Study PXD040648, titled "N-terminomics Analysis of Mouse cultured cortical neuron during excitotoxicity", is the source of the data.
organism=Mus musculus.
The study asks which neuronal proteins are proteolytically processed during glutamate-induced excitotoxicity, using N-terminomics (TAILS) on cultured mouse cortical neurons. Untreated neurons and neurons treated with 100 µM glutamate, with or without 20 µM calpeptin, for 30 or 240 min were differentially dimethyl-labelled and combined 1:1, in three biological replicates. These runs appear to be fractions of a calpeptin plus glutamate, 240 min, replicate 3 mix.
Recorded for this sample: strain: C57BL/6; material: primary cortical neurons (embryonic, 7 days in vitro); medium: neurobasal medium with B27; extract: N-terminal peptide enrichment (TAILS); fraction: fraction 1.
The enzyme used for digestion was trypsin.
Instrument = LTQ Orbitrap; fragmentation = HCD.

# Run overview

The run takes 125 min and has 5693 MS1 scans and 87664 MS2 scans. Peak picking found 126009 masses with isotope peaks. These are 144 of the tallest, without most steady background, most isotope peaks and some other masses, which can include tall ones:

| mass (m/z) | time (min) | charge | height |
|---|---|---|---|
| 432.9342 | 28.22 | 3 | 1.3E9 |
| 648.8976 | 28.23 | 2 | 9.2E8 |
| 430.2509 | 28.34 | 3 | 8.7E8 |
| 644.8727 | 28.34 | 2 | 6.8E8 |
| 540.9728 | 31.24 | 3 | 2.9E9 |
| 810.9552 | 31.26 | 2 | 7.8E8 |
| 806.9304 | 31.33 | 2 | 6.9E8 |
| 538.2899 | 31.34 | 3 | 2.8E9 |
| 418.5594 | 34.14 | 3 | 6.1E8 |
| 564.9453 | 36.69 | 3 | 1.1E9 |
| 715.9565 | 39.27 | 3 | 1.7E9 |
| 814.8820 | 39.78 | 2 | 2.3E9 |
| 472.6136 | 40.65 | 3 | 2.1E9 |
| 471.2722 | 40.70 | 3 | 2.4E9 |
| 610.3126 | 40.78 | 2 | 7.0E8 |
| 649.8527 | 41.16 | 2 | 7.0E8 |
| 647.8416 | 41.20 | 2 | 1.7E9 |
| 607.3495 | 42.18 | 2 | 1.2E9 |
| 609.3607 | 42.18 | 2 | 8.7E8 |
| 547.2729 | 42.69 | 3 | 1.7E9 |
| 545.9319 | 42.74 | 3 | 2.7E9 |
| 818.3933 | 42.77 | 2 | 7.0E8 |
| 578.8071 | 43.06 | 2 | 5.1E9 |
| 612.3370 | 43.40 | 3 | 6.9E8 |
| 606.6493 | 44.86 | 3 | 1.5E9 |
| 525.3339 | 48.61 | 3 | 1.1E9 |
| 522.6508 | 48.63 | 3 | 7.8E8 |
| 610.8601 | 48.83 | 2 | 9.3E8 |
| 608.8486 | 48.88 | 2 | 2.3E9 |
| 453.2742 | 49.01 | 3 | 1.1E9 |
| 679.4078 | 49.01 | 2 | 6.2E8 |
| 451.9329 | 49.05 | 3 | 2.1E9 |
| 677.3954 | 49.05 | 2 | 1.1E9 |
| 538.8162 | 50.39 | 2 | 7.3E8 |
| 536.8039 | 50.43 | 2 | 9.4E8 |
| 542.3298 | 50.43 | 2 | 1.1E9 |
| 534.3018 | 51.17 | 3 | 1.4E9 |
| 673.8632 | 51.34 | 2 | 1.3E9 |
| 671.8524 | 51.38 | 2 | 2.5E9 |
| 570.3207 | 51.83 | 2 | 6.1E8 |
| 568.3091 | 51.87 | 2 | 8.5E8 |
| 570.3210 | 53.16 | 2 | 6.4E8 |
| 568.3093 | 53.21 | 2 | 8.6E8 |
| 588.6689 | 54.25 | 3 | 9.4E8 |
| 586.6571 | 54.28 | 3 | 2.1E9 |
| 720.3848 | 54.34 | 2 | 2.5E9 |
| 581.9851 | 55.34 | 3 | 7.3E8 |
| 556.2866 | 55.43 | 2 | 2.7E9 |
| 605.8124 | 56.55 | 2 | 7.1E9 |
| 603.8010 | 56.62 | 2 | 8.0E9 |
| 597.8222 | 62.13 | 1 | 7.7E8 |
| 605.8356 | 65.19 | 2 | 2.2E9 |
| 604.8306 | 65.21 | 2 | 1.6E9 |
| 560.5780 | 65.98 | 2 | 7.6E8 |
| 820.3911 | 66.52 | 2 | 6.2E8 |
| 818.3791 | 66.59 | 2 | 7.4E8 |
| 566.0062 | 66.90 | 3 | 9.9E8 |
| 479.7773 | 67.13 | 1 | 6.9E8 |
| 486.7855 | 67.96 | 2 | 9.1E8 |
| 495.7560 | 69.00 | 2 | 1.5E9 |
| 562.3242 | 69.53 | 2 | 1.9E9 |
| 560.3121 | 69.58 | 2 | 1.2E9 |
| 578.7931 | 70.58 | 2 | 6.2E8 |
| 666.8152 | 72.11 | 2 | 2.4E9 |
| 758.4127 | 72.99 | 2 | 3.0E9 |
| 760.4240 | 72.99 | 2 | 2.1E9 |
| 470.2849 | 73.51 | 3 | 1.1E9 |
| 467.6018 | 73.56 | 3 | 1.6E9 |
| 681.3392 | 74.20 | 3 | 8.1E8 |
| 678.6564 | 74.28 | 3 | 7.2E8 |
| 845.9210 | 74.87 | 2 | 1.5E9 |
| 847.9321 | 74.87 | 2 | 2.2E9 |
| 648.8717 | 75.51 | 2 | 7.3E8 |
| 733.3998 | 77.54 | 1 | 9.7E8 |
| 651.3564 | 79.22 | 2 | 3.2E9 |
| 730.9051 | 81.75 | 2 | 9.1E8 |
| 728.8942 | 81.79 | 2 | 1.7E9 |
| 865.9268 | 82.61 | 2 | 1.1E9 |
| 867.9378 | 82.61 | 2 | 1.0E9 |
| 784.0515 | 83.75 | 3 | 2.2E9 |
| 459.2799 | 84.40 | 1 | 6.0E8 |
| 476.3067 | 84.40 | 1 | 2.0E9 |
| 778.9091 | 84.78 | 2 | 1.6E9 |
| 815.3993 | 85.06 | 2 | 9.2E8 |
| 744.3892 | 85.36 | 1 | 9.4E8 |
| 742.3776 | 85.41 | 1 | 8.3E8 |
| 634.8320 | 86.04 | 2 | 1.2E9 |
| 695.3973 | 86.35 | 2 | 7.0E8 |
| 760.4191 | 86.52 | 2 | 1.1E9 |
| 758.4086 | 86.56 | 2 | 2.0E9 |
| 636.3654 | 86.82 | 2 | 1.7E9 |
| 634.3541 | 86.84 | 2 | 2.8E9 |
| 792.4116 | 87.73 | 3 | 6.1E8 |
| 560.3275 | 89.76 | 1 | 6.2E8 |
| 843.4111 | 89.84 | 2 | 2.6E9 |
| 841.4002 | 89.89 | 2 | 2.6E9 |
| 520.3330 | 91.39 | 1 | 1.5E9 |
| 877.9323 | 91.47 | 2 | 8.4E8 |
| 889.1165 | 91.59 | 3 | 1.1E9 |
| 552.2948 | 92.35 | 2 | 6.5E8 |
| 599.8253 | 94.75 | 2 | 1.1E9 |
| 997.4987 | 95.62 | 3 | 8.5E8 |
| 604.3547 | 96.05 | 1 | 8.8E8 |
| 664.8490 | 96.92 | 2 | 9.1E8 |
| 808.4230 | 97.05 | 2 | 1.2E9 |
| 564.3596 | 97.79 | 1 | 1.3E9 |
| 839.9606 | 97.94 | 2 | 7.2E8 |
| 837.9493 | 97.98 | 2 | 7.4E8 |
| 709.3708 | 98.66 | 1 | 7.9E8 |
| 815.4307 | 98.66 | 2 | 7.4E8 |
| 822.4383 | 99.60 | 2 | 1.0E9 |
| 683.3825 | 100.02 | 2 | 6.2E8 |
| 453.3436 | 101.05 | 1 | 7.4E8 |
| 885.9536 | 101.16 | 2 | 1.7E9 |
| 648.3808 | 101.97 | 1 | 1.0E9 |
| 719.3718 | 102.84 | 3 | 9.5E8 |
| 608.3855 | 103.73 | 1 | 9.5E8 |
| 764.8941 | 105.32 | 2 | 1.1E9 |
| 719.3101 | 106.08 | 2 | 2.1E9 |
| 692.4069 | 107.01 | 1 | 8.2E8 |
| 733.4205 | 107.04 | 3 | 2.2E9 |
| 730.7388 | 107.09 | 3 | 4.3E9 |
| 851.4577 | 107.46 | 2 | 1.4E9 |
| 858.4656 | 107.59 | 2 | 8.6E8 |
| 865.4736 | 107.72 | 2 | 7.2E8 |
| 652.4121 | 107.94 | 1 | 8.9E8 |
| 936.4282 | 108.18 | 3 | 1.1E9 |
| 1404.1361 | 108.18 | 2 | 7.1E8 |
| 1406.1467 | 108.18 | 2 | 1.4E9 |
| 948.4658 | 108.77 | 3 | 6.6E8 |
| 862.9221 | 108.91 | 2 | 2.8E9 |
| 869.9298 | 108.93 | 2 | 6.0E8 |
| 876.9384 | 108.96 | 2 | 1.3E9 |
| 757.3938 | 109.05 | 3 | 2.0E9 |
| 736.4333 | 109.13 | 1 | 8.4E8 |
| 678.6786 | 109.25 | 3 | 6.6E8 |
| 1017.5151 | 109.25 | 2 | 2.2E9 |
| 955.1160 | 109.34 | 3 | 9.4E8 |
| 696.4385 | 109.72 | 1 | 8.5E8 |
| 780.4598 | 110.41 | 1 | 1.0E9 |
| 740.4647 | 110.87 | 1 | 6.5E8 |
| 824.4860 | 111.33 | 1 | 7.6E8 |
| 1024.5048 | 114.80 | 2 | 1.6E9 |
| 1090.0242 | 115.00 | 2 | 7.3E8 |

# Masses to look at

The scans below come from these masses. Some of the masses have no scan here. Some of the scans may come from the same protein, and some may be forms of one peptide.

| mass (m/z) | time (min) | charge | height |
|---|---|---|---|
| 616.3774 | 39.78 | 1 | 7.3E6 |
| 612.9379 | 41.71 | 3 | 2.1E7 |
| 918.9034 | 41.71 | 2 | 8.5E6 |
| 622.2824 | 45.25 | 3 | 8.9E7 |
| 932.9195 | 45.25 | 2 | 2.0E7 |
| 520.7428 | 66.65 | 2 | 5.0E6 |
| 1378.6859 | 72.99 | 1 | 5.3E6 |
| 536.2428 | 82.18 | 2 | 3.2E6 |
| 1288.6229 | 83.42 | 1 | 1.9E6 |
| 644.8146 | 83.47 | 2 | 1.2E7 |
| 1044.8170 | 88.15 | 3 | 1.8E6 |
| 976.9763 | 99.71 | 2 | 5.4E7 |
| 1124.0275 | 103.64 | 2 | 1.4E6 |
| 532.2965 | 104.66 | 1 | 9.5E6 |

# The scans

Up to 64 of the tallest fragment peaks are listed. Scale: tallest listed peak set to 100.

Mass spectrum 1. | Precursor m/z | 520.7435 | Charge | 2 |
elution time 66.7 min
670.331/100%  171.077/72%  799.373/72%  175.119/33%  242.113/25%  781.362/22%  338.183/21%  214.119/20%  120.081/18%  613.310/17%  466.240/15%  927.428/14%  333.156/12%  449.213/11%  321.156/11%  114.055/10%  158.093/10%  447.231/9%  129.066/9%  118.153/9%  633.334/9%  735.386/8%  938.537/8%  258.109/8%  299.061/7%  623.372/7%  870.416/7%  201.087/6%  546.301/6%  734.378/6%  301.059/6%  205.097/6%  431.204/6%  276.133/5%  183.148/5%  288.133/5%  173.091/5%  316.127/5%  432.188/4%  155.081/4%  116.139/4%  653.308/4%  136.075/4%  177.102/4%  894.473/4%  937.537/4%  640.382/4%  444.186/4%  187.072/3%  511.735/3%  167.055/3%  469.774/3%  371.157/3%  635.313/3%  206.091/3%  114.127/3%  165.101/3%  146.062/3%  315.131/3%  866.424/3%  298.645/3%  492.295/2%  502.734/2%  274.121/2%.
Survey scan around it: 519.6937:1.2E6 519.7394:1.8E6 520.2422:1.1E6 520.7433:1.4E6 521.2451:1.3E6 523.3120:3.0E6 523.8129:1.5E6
Fragment ions: y5 670.331, b2 171.077, y6 799.373, y1 175.119, b3 242.113, y6-H2O 781.362, y2 338.183, a3 214.119, immonium F 120.081, y4 613.310, y3 466.240, y8 927.428, int(GFQ) 333.156, y3-NH3 449.213, y2-NH3 321.156, b1 114.055, y1-NH3 158.093, int(GA) 129.066, int(GAE) 258.109, y7 870.416, int(AE) 201.087, int(GF) 205.097, int(FQ) 276.133, int(AE-CO) 173.091, y5-NH3 653.308, immonium Y 136.075, int(GF-CO) 177.102, int(EG) 187.072, precursor-H2O 2+ 511.735, b4 371.157, int(GAEG) 315.131, y4-NH3 2+ 298.645
Putative peptide: (ac)-AGAEGFQYR
P(correct): 0.99

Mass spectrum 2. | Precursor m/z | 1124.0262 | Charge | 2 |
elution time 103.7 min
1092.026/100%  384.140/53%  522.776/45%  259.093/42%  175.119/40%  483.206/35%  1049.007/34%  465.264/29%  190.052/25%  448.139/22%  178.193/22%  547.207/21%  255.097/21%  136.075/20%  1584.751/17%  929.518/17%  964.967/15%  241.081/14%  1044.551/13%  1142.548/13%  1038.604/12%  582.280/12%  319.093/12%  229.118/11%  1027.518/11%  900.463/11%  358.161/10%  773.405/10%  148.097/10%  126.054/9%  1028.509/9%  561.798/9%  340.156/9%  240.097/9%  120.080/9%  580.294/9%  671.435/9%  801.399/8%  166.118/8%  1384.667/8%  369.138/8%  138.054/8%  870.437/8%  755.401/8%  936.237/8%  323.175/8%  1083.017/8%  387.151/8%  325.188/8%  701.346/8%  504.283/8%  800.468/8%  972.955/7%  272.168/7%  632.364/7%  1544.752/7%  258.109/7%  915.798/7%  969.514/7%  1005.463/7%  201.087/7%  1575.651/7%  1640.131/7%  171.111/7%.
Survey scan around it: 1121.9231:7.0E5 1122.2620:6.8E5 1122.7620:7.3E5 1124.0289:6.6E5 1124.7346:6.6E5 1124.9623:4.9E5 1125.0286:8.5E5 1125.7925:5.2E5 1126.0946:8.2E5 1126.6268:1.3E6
Fragment ions: precursor-CH4SO 2+ 1092.026, b3-CH4SO 384.140, y1 175.119, b4-CH4SO 483.206, b1 190.052, b3 448.139, b4 547.207, b2-CH4SO 255.097, y13-NH3 1584.751, y7 929.518, y16 2+ 964.967, y8 1044.551, y9-NH3 1142.548, b5-CH4SO 582.280, b2 319.093, y8-NH3 1027.518, y15 2+ 900.463, int(EEV) 358.161, y9 2+ 580.294, y5 671.435, y13 2+ 801.399, y11-NH3 1384.667, int(EEQ-H2O) 369.138, int(EEQ) 387.151, y11 2+ 701.346, y6 800.468
Putative peptide: (ac)-M(ox)EEVVAEELDDEEQLVRR
P(correct): 0.99

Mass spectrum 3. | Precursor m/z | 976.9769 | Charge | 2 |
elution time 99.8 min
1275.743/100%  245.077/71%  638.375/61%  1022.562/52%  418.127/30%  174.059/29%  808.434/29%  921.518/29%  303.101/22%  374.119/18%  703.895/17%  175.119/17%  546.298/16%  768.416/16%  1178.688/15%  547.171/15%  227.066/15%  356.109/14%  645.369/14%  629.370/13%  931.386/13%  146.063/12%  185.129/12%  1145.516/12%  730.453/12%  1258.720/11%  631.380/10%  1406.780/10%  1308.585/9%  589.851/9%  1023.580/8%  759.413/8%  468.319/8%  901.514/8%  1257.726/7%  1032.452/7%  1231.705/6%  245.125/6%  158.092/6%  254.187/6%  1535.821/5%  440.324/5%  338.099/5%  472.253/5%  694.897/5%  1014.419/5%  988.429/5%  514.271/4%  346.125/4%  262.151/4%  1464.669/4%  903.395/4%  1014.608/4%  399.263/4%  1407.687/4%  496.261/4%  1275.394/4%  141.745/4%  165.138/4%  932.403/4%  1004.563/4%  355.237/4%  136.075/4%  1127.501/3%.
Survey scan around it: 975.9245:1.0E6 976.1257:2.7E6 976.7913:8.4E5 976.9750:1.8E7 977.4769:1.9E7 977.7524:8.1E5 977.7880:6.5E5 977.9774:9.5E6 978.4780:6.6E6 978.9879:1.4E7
Fragment ions: y9 1022.562, y7 808.434, y8 921.518, int(EDE) 374.119, y1 175.119, y5 546.298, int(EDE-H2O) 356.109, y6 645.369, b7 931.386, b9 1145.516, b10 1308.585, b8 1032.452, y2-NH3 245.125, y1-NH3 158.092, y4-NH3 472.253, b8-H2O 1014.419, y2 262.151, b12 1464.669, a7 903.395, y9-H2O 1004.563, immonium Y 136.075, b9-H2O 1127.501
Putative peptide: MEDEMPK(but)TLYVGNLSR
P(correct): 0.40

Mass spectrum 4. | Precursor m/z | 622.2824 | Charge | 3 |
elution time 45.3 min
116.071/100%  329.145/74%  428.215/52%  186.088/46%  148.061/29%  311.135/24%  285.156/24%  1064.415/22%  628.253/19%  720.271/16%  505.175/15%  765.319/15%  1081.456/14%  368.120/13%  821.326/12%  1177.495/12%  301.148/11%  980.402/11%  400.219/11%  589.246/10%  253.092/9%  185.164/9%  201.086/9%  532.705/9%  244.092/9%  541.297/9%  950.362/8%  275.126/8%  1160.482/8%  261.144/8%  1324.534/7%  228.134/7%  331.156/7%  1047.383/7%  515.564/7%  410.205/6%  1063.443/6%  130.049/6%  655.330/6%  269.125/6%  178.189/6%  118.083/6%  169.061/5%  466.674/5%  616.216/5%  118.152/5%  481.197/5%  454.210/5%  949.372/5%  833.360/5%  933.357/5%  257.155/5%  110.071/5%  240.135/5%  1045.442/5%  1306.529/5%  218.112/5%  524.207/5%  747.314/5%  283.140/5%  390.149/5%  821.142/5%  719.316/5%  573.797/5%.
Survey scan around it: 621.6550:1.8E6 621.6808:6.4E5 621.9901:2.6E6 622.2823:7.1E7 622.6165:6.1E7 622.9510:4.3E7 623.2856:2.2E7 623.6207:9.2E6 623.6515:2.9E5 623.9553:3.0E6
Fragment ions: a1 116.071, b3 329.145, b4 428.215, int(GQ) 186.088, y1 148.061, b3-H2O 311.135, int(GQV) 285.156, y9-NH3 1064.415, y5 628.253, int(HHDD) 505.175, y6 765.319, y9 1081.456, int(HDD) 368.120, a3 301.148, y8 980.402, a4 400.219, int(HD) 253.092, b2 201.086, int(NE) 244.092, b5 541.297, int(HH) 275.126, y2 261.144, y11 1324.534, int(QV) 228.134, b4-H2O 410.205, y9-H2O 1063.443, y1-H2O 130.049, b6 655.330, immonium H 110.071, y11-H2O 1306.529, y6-H2O 747.314, int(HHD) 390.149, y12 2+ 719.316
Putative peptide: (me2)-DGQVINETSQHHDDLE
P(correct): 0.90

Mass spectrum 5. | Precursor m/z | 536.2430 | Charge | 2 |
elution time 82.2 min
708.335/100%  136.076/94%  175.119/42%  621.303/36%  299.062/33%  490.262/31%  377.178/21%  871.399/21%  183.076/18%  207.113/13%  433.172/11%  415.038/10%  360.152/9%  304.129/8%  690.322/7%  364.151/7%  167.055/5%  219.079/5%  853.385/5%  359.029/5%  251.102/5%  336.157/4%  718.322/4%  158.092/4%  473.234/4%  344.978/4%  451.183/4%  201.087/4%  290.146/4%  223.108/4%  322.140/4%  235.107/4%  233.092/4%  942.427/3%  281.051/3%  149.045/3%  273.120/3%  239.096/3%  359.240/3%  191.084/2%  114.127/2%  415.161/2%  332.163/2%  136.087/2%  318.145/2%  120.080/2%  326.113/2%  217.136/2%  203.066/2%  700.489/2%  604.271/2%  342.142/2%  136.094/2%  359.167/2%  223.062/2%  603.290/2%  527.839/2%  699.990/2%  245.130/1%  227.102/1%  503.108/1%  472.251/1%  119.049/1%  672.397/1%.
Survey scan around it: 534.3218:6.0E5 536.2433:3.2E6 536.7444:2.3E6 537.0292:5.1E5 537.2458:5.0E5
Fragment ions: y6 708.335, immonium Y 136.076, y1 175.119, y5 621.303, y4 490.262, y3 377.178, y7 871.399, b2-H2O 183.076, int(AY-CO) 207.113, b4-H2O 433.172, y3-NH3 360.152, int(AYS-H2O) 304.129, y6-H2O 690.322, b3 364.151, int(SM) 219.079, y7-H2O 853.385, int(YS) 251.102, a3 336.157, y1-NH3 158.092, y4-NH3 473.234, b4 451.183, b2 201.087, y2 290.146, int(YS-CO) 223.108, int(AYS) 322.140, int(AY) 235.107, int(YS-H2O) 233.092, y8 942.427, y2-NH3 273.120, int(SM-CO) 191.084, int(SML) 332.163, int(ML-CO) 217.136, int(SD) 203.066, y5-NH3 604.271, y3-H2O 359.167, y5-H2O 603.290, int(ML) 245.130, y4-H2O 472.251
Putative peptide: (ac)-SAYSMLSDR
P(correct): 0.99

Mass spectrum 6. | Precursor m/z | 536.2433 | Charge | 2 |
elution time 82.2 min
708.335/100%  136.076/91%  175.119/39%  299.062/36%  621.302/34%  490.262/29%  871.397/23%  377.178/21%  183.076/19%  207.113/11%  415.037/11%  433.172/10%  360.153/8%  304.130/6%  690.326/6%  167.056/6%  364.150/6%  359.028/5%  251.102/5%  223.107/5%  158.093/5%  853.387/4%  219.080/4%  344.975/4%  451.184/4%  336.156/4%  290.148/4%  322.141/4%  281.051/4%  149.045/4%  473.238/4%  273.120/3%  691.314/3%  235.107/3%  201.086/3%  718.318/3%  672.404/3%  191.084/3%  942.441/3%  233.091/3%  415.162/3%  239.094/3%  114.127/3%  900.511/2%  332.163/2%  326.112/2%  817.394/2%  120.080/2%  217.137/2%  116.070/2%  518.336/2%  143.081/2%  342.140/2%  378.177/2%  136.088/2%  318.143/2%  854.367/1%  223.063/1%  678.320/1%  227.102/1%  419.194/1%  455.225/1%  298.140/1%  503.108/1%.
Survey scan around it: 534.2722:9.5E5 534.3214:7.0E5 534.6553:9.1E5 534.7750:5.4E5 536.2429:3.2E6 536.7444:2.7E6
Same precursor as scan 5 and at about the same time. Recurring here: scan 5's y1, y2, y3, y4, y5, y6, y7 and y8.
Fragment ions: y6 708.335, immonium Y 136.076, y1 175.119, y5 621.302, y4 490.262, y7 871.397, y3 377.178, b2-H2O 183.076, int(AY-CO) 207.113, b4-H2O 433.172, y3-NH3 360.153, int(AYS-H2O) 304.130, y6-H2O 690.326, b3 364.150, int(YS) 251.102, int(YS-CO) 223.107, y1-NH3 158.093, y7-H2O 853.387, int(SM) 219.080, b4 451.184, a3 336.156, y2 290.148, int(AYS) 322.141, y4-NH3 473.238, y2-NH3 273.120, y6-NH3 691.314, int(AY) 235.107, b2 201.086, int(SM-CO) 191.084, y8 942.441, int(YS-H2O) 233.091, int(SML) 332.163, y7-NH3 854.367, int(SMLS) 419.194
Putative peptide: (ac)-SAYSMLSDR
P(correct): 0.99

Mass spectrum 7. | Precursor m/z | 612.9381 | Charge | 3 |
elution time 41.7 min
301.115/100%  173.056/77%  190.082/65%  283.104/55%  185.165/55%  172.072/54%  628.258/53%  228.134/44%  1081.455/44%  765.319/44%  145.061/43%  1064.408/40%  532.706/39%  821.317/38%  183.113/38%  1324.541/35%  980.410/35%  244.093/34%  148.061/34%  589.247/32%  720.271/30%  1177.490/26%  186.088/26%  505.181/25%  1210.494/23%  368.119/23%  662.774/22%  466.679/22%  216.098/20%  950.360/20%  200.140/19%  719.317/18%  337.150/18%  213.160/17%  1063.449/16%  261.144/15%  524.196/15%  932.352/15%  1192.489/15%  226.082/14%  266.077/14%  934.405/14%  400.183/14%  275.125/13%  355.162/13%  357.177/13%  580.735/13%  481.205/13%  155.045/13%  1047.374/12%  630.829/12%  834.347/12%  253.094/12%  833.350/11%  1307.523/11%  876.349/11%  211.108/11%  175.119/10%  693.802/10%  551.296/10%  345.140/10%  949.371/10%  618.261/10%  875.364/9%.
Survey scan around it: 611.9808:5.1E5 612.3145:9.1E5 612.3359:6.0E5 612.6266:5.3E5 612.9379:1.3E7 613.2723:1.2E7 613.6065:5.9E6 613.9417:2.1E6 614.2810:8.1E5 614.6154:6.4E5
Relative to scan 4, this peptide measures about 28.03 Da lighter. Shared peaks include that scan's y1, y2, y5, y6, y8, y9, y11 and y12 2+. Shifted by that mass: that scan's b2 to 173.056, b3 to 301.115, b4 to 400.183.
Fragment ions: b3 301.115, b2 173.056, b3-H2O 283.104, int(VI-CO) 185.165, y5 628.258, int(QV) 228.134, y9 1081.455, y6 765.319, a2 145.061, y11 1324.541, y8 980.410, int(NE) 244.093, y1 148.061, int(GQ) 186.088, int(HHDD) 505.181, y10 1210.494, int(HDD) 368.119, y11 2+ 662.774, int(SQ) 216.098, int(QV-CO) 200.140, y12 2+ 719.317, int(VI) 213.160, y9-H2O 1063.449, y2 261.144, y10-H2O 1192.489, int(NE-H2O) 226.082, b4 400.183, int(HH) 275.125, int(INE) 357.177, int(HDDL) 481.205, b2-H2O 155.045, int(HD) 253.094, y11-NH3 1307.523, y7-NH3 876.349, int(NET) 345.140, y7-H2O 875.364
Putative peptide: DGQVINETSQHHDDLE
P(correct): 0.99

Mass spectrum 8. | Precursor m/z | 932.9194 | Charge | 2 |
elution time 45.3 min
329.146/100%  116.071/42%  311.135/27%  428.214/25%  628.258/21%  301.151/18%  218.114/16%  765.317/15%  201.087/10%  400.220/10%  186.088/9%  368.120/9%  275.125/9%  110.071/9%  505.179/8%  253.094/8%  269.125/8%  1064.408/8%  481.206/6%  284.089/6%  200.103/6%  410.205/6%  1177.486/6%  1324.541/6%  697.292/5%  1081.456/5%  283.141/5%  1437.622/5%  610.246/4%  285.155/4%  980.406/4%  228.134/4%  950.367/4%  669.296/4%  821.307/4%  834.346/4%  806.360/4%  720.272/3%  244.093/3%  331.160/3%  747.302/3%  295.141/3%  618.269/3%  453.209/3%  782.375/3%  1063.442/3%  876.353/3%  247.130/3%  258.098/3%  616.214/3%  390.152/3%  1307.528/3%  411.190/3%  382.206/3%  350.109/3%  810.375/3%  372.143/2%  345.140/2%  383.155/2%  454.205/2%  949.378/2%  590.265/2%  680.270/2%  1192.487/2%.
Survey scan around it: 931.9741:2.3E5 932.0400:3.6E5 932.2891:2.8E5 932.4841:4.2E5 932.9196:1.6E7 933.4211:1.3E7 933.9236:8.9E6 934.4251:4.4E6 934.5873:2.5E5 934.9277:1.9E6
The same neutral mass as scan 4, in a different charge state and at about the same time. The peaks in common include that scan's b2, b3, b4, y5, y6, y8, y9 and y11.
Fragment ions: b3 329.146, a1 116.071, b3-H2O 311.135, b4 428.214, y5 628.258, a3 301.151, y6 765.317, b2 201.087, a4 400.220, int(GQ) 186.088, int(HDD) 368.120, int(HH) 275.125, immonium H 110.071, int(HHDD) 505.179, int(HD) 253.094, int(HDDL) 481.206, b4-H2O 410.205, y11 1324.541, y9 1081.456, y12 1437.622, y5-H2O 610.246, int(GQV) 285.155, y8 980.406, int(QV) 228.134, int(NE) 244.093, y6-H2O 747.302, y9-H2O 1063.442, y7-NH3 876.353, int(HH-CO) 247.130, int(HHD) 390.152, b4-NH3 411.190, int(NET) 345.140, int(TSQH) 454.205, y10-H2O 1192.487
Putative peptide: (me2)-DGQVINETSQHHDDLE
P(correct): 0.90

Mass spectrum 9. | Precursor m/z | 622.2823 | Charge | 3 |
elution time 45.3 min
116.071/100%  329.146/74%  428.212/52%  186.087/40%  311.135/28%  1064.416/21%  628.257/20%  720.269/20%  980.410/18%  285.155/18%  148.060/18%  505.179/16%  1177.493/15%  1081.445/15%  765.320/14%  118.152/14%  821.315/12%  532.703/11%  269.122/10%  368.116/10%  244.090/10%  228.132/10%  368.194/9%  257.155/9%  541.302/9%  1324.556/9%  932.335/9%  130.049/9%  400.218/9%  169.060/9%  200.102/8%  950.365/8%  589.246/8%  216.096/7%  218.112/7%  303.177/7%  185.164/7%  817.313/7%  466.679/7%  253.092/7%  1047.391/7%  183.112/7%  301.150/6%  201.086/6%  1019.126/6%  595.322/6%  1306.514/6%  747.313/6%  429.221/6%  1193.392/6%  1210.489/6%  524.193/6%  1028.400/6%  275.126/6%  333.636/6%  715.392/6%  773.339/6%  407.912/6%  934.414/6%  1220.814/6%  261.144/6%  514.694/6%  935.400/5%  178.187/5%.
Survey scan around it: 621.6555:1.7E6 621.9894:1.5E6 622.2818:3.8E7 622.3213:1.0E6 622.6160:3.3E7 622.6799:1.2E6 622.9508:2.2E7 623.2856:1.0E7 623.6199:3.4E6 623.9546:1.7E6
Same precursor as scan 4 and at about the same time. Recurring here: scan 4's b5, y1, y2, y5, y6, y8, y9 and y11.
Fragment ions: a1 116.071, b3 329.146, b4 428.212, int(GQ) 186.087, b3-H2O 311.135, y9-NH3 1064.416, y5 628.257, y8 980.410, int(GQV) 285.155, y1 148.060, int(HHDD) 505.179, y9 1081.445, y6 765.320, int(NE) 244.090, int(QV) 228.132, b5 541.302, y11 1324.556, y1-H2O 130.049, a4 400.218, int(SQ) 216.096, int(HD) 253.092, a3 301.150, b2 201.086, y11-H2O 1306.514, y6-H2O 747.313, y10 1210.489, int(HH) 275.126, y2 261.144
Putative peptide: (me2)-DGQVINETSQHHDDLE
P(correct): 0.90

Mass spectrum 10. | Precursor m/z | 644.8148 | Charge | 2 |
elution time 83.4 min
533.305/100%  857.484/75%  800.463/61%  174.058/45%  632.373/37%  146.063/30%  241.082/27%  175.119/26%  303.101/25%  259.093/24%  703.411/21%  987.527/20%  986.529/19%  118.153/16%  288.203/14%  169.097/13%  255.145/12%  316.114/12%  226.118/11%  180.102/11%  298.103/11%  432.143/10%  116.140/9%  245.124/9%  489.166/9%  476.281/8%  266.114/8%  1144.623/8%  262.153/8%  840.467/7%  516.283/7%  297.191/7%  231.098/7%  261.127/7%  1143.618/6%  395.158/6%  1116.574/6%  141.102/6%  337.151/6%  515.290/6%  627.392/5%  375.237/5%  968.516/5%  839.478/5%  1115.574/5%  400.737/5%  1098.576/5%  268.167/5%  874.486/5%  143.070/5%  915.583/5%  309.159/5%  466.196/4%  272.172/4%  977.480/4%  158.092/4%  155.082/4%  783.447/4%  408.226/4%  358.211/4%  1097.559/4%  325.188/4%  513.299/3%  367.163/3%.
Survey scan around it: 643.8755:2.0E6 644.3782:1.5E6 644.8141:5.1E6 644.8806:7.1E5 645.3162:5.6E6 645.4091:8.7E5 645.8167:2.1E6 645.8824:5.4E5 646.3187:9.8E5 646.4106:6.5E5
Fragment ions: y5 533.305, y9 857.484, y8 800.463, b1 174.058, y6 632.373, a1 146.063, int(EE-H2O) 241.082, y1 175.119, b2 303.101, int(EE) 259.093, y7 703.411, y10 13C 987.527, y10 986.529, int(PA) 169.097, int(EEG) 316.114, int(GPA) 226.118, int(EEG-H2O) 298.103, b3 432.143, y2-NH3 245.124, b4 489.166, y4 476.281, y2 262.153, y5-NH3 516.283, int(EE-CO) 231.098, y11 13C 1116.574, int(PA-CO) 141.102, y5-H2O 515.290, y3 375.237, y10-H2O 968.516, y9-H2O 839.478, y11 1115.574, y8 2+ 400.737, int(PAV) 268.167, y1-NH3 158.092, int(GP) 155.082, y3-NH3 358.211, y11-H2O 1097.559, int(GPAV) 325.188
Putative peptide: (ac)-MEEGPAVGTLSR
P(correct): 0.99

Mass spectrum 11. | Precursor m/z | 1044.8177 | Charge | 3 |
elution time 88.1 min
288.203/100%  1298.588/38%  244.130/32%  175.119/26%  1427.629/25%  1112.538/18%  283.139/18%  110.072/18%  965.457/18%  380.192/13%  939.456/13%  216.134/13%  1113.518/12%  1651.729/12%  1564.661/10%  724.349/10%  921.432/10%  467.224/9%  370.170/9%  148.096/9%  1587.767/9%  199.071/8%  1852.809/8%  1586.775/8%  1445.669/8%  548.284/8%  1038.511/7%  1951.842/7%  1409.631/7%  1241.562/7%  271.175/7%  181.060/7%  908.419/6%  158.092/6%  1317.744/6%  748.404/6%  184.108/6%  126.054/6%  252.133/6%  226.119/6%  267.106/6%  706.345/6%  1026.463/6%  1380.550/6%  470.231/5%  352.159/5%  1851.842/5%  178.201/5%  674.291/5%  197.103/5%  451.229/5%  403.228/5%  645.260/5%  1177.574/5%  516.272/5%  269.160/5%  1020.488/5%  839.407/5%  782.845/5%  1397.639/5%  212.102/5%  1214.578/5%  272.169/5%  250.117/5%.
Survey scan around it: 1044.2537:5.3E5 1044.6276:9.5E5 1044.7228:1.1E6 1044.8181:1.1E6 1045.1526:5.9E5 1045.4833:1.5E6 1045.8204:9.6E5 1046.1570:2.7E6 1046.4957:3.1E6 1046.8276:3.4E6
Fragment ions: y2 288.203, y11 1298.588, b2 244.130, y1 175.119, y12 1427.629, int(PGQ) 283.139, immonium H 110.072, y8 965.457, int(PPGQ) 380.192, a2 216.134, y14 1651.729, int(PPGQS) 467.224, int(PGQS) 370.170, y12-H2O 1409.631, y10 1241.562, y2-NH3 271.175, y1-NH3 158.092, y6 748.404, int(NP-CO) 184.108, int(PPG) 252.133, b2-H2O 226.119, y18 2+ 1026.463, y3 403.228, y13 2+ 782.845, int(NP) 212.102
Putative peptide: (me2)-TNPPGQSVSANTVAESHEGEFGC(cam)TLMDLR
P(correct): 0.90

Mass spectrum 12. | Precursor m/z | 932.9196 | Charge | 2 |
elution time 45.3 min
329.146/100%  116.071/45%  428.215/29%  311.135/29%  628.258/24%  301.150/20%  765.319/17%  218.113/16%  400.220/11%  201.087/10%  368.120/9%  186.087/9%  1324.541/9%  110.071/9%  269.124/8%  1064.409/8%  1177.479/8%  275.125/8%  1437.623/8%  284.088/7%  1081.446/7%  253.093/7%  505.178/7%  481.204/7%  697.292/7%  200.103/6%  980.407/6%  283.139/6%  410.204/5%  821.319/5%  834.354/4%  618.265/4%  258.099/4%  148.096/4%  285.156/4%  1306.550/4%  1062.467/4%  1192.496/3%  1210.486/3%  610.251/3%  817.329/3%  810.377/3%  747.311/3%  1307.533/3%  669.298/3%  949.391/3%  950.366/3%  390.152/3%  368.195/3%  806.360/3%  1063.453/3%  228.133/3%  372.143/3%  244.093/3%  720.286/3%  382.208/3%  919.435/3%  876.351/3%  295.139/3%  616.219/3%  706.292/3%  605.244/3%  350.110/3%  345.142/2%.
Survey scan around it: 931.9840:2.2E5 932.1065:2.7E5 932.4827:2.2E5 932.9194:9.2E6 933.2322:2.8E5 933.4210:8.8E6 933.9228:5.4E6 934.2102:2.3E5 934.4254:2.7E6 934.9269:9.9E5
Same precursor as scan 8 and at about the same time. Recurring here: scan 8's b3, b4, y5, y6, y8, y9, y11 and y12.
Fragment ions: b3 329.146, a1 116.071, b4 428.215, b3-H2O 311.135, y5 628.258, a3 301.150, y6 765.319, a4 400.220, b2 201.087, int(HDD) 368.120, int(GQ) 186.087, y11 1324.541, immonium H 110.071, int(HH) 275.125, y12 1437.623, y9 1081.446, int(HD) 253.093, int(HHDD) 505.178, int(HDDL) 481.204, y8 980.407, b4-H2O 410.204, int(GQV) 285.156, y10-H2O 1192.496, y10 1210.486, y5-H2O 610.251, y6-H2O 747.311, int(HHD) 390.152, y9-H2O 1063.453, int(QV) 228.133, int(NE) 244.093, y7-NH3 876.351, int(NET) 345.142
Putative peptide: (me2)-DGQVINETSQHHDDLE
P(correct): 0.90

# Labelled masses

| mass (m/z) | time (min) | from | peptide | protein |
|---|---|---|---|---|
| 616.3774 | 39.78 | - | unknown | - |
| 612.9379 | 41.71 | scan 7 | DGQVINETSQHHDDLE | Vim |
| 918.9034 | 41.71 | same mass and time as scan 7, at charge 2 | DGQVINETSQHHDDLE | Vim |
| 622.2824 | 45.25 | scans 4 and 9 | (me2)-DGQVINETSQHHDDLE | Vim |
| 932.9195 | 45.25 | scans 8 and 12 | (me2)-DGQVINETSQHHDDLE | Vim |
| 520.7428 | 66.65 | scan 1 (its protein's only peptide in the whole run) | (ac)-AGAEGFQYR | Pik3r2 (rests on one peptide) |
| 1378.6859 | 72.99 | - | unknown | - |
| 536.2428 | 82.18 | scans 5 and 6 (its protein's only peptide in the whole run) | (ac)-SAYSMLSDR | UPF0415 protein C7orf25 homolog (Q91WD4) (rests on one peptide) |
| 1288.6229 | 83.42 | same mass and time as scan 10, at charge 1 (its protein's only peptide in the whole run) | (ac)-MEEGPAVGTLSR | Bloc1s4 (rests on one peptide) |
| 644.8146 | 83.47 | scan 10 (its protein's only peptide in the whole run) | (ac)-MEEGPAVGTLSR | Bloc1s4 (rests on one peptide) |
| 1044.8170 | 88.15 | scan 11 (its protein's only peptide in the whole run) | (me2)-TNPPGQSVSANTVAESHEGEFGC(cam)TLMDLR | Atp2b4 (rests on one peptide) |
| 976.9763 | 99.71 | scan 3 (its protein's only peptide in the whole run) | MEDEMPK(but)TLYVGNLSR (only a guess) | Tia1, if the peptide is right (rests on one peptide) |
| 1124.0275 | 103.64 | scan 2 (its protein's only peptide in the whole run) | (ac)-M(ox)EEVVAEELDDEEQLVRR | Otud6b (rests on one peptide) |
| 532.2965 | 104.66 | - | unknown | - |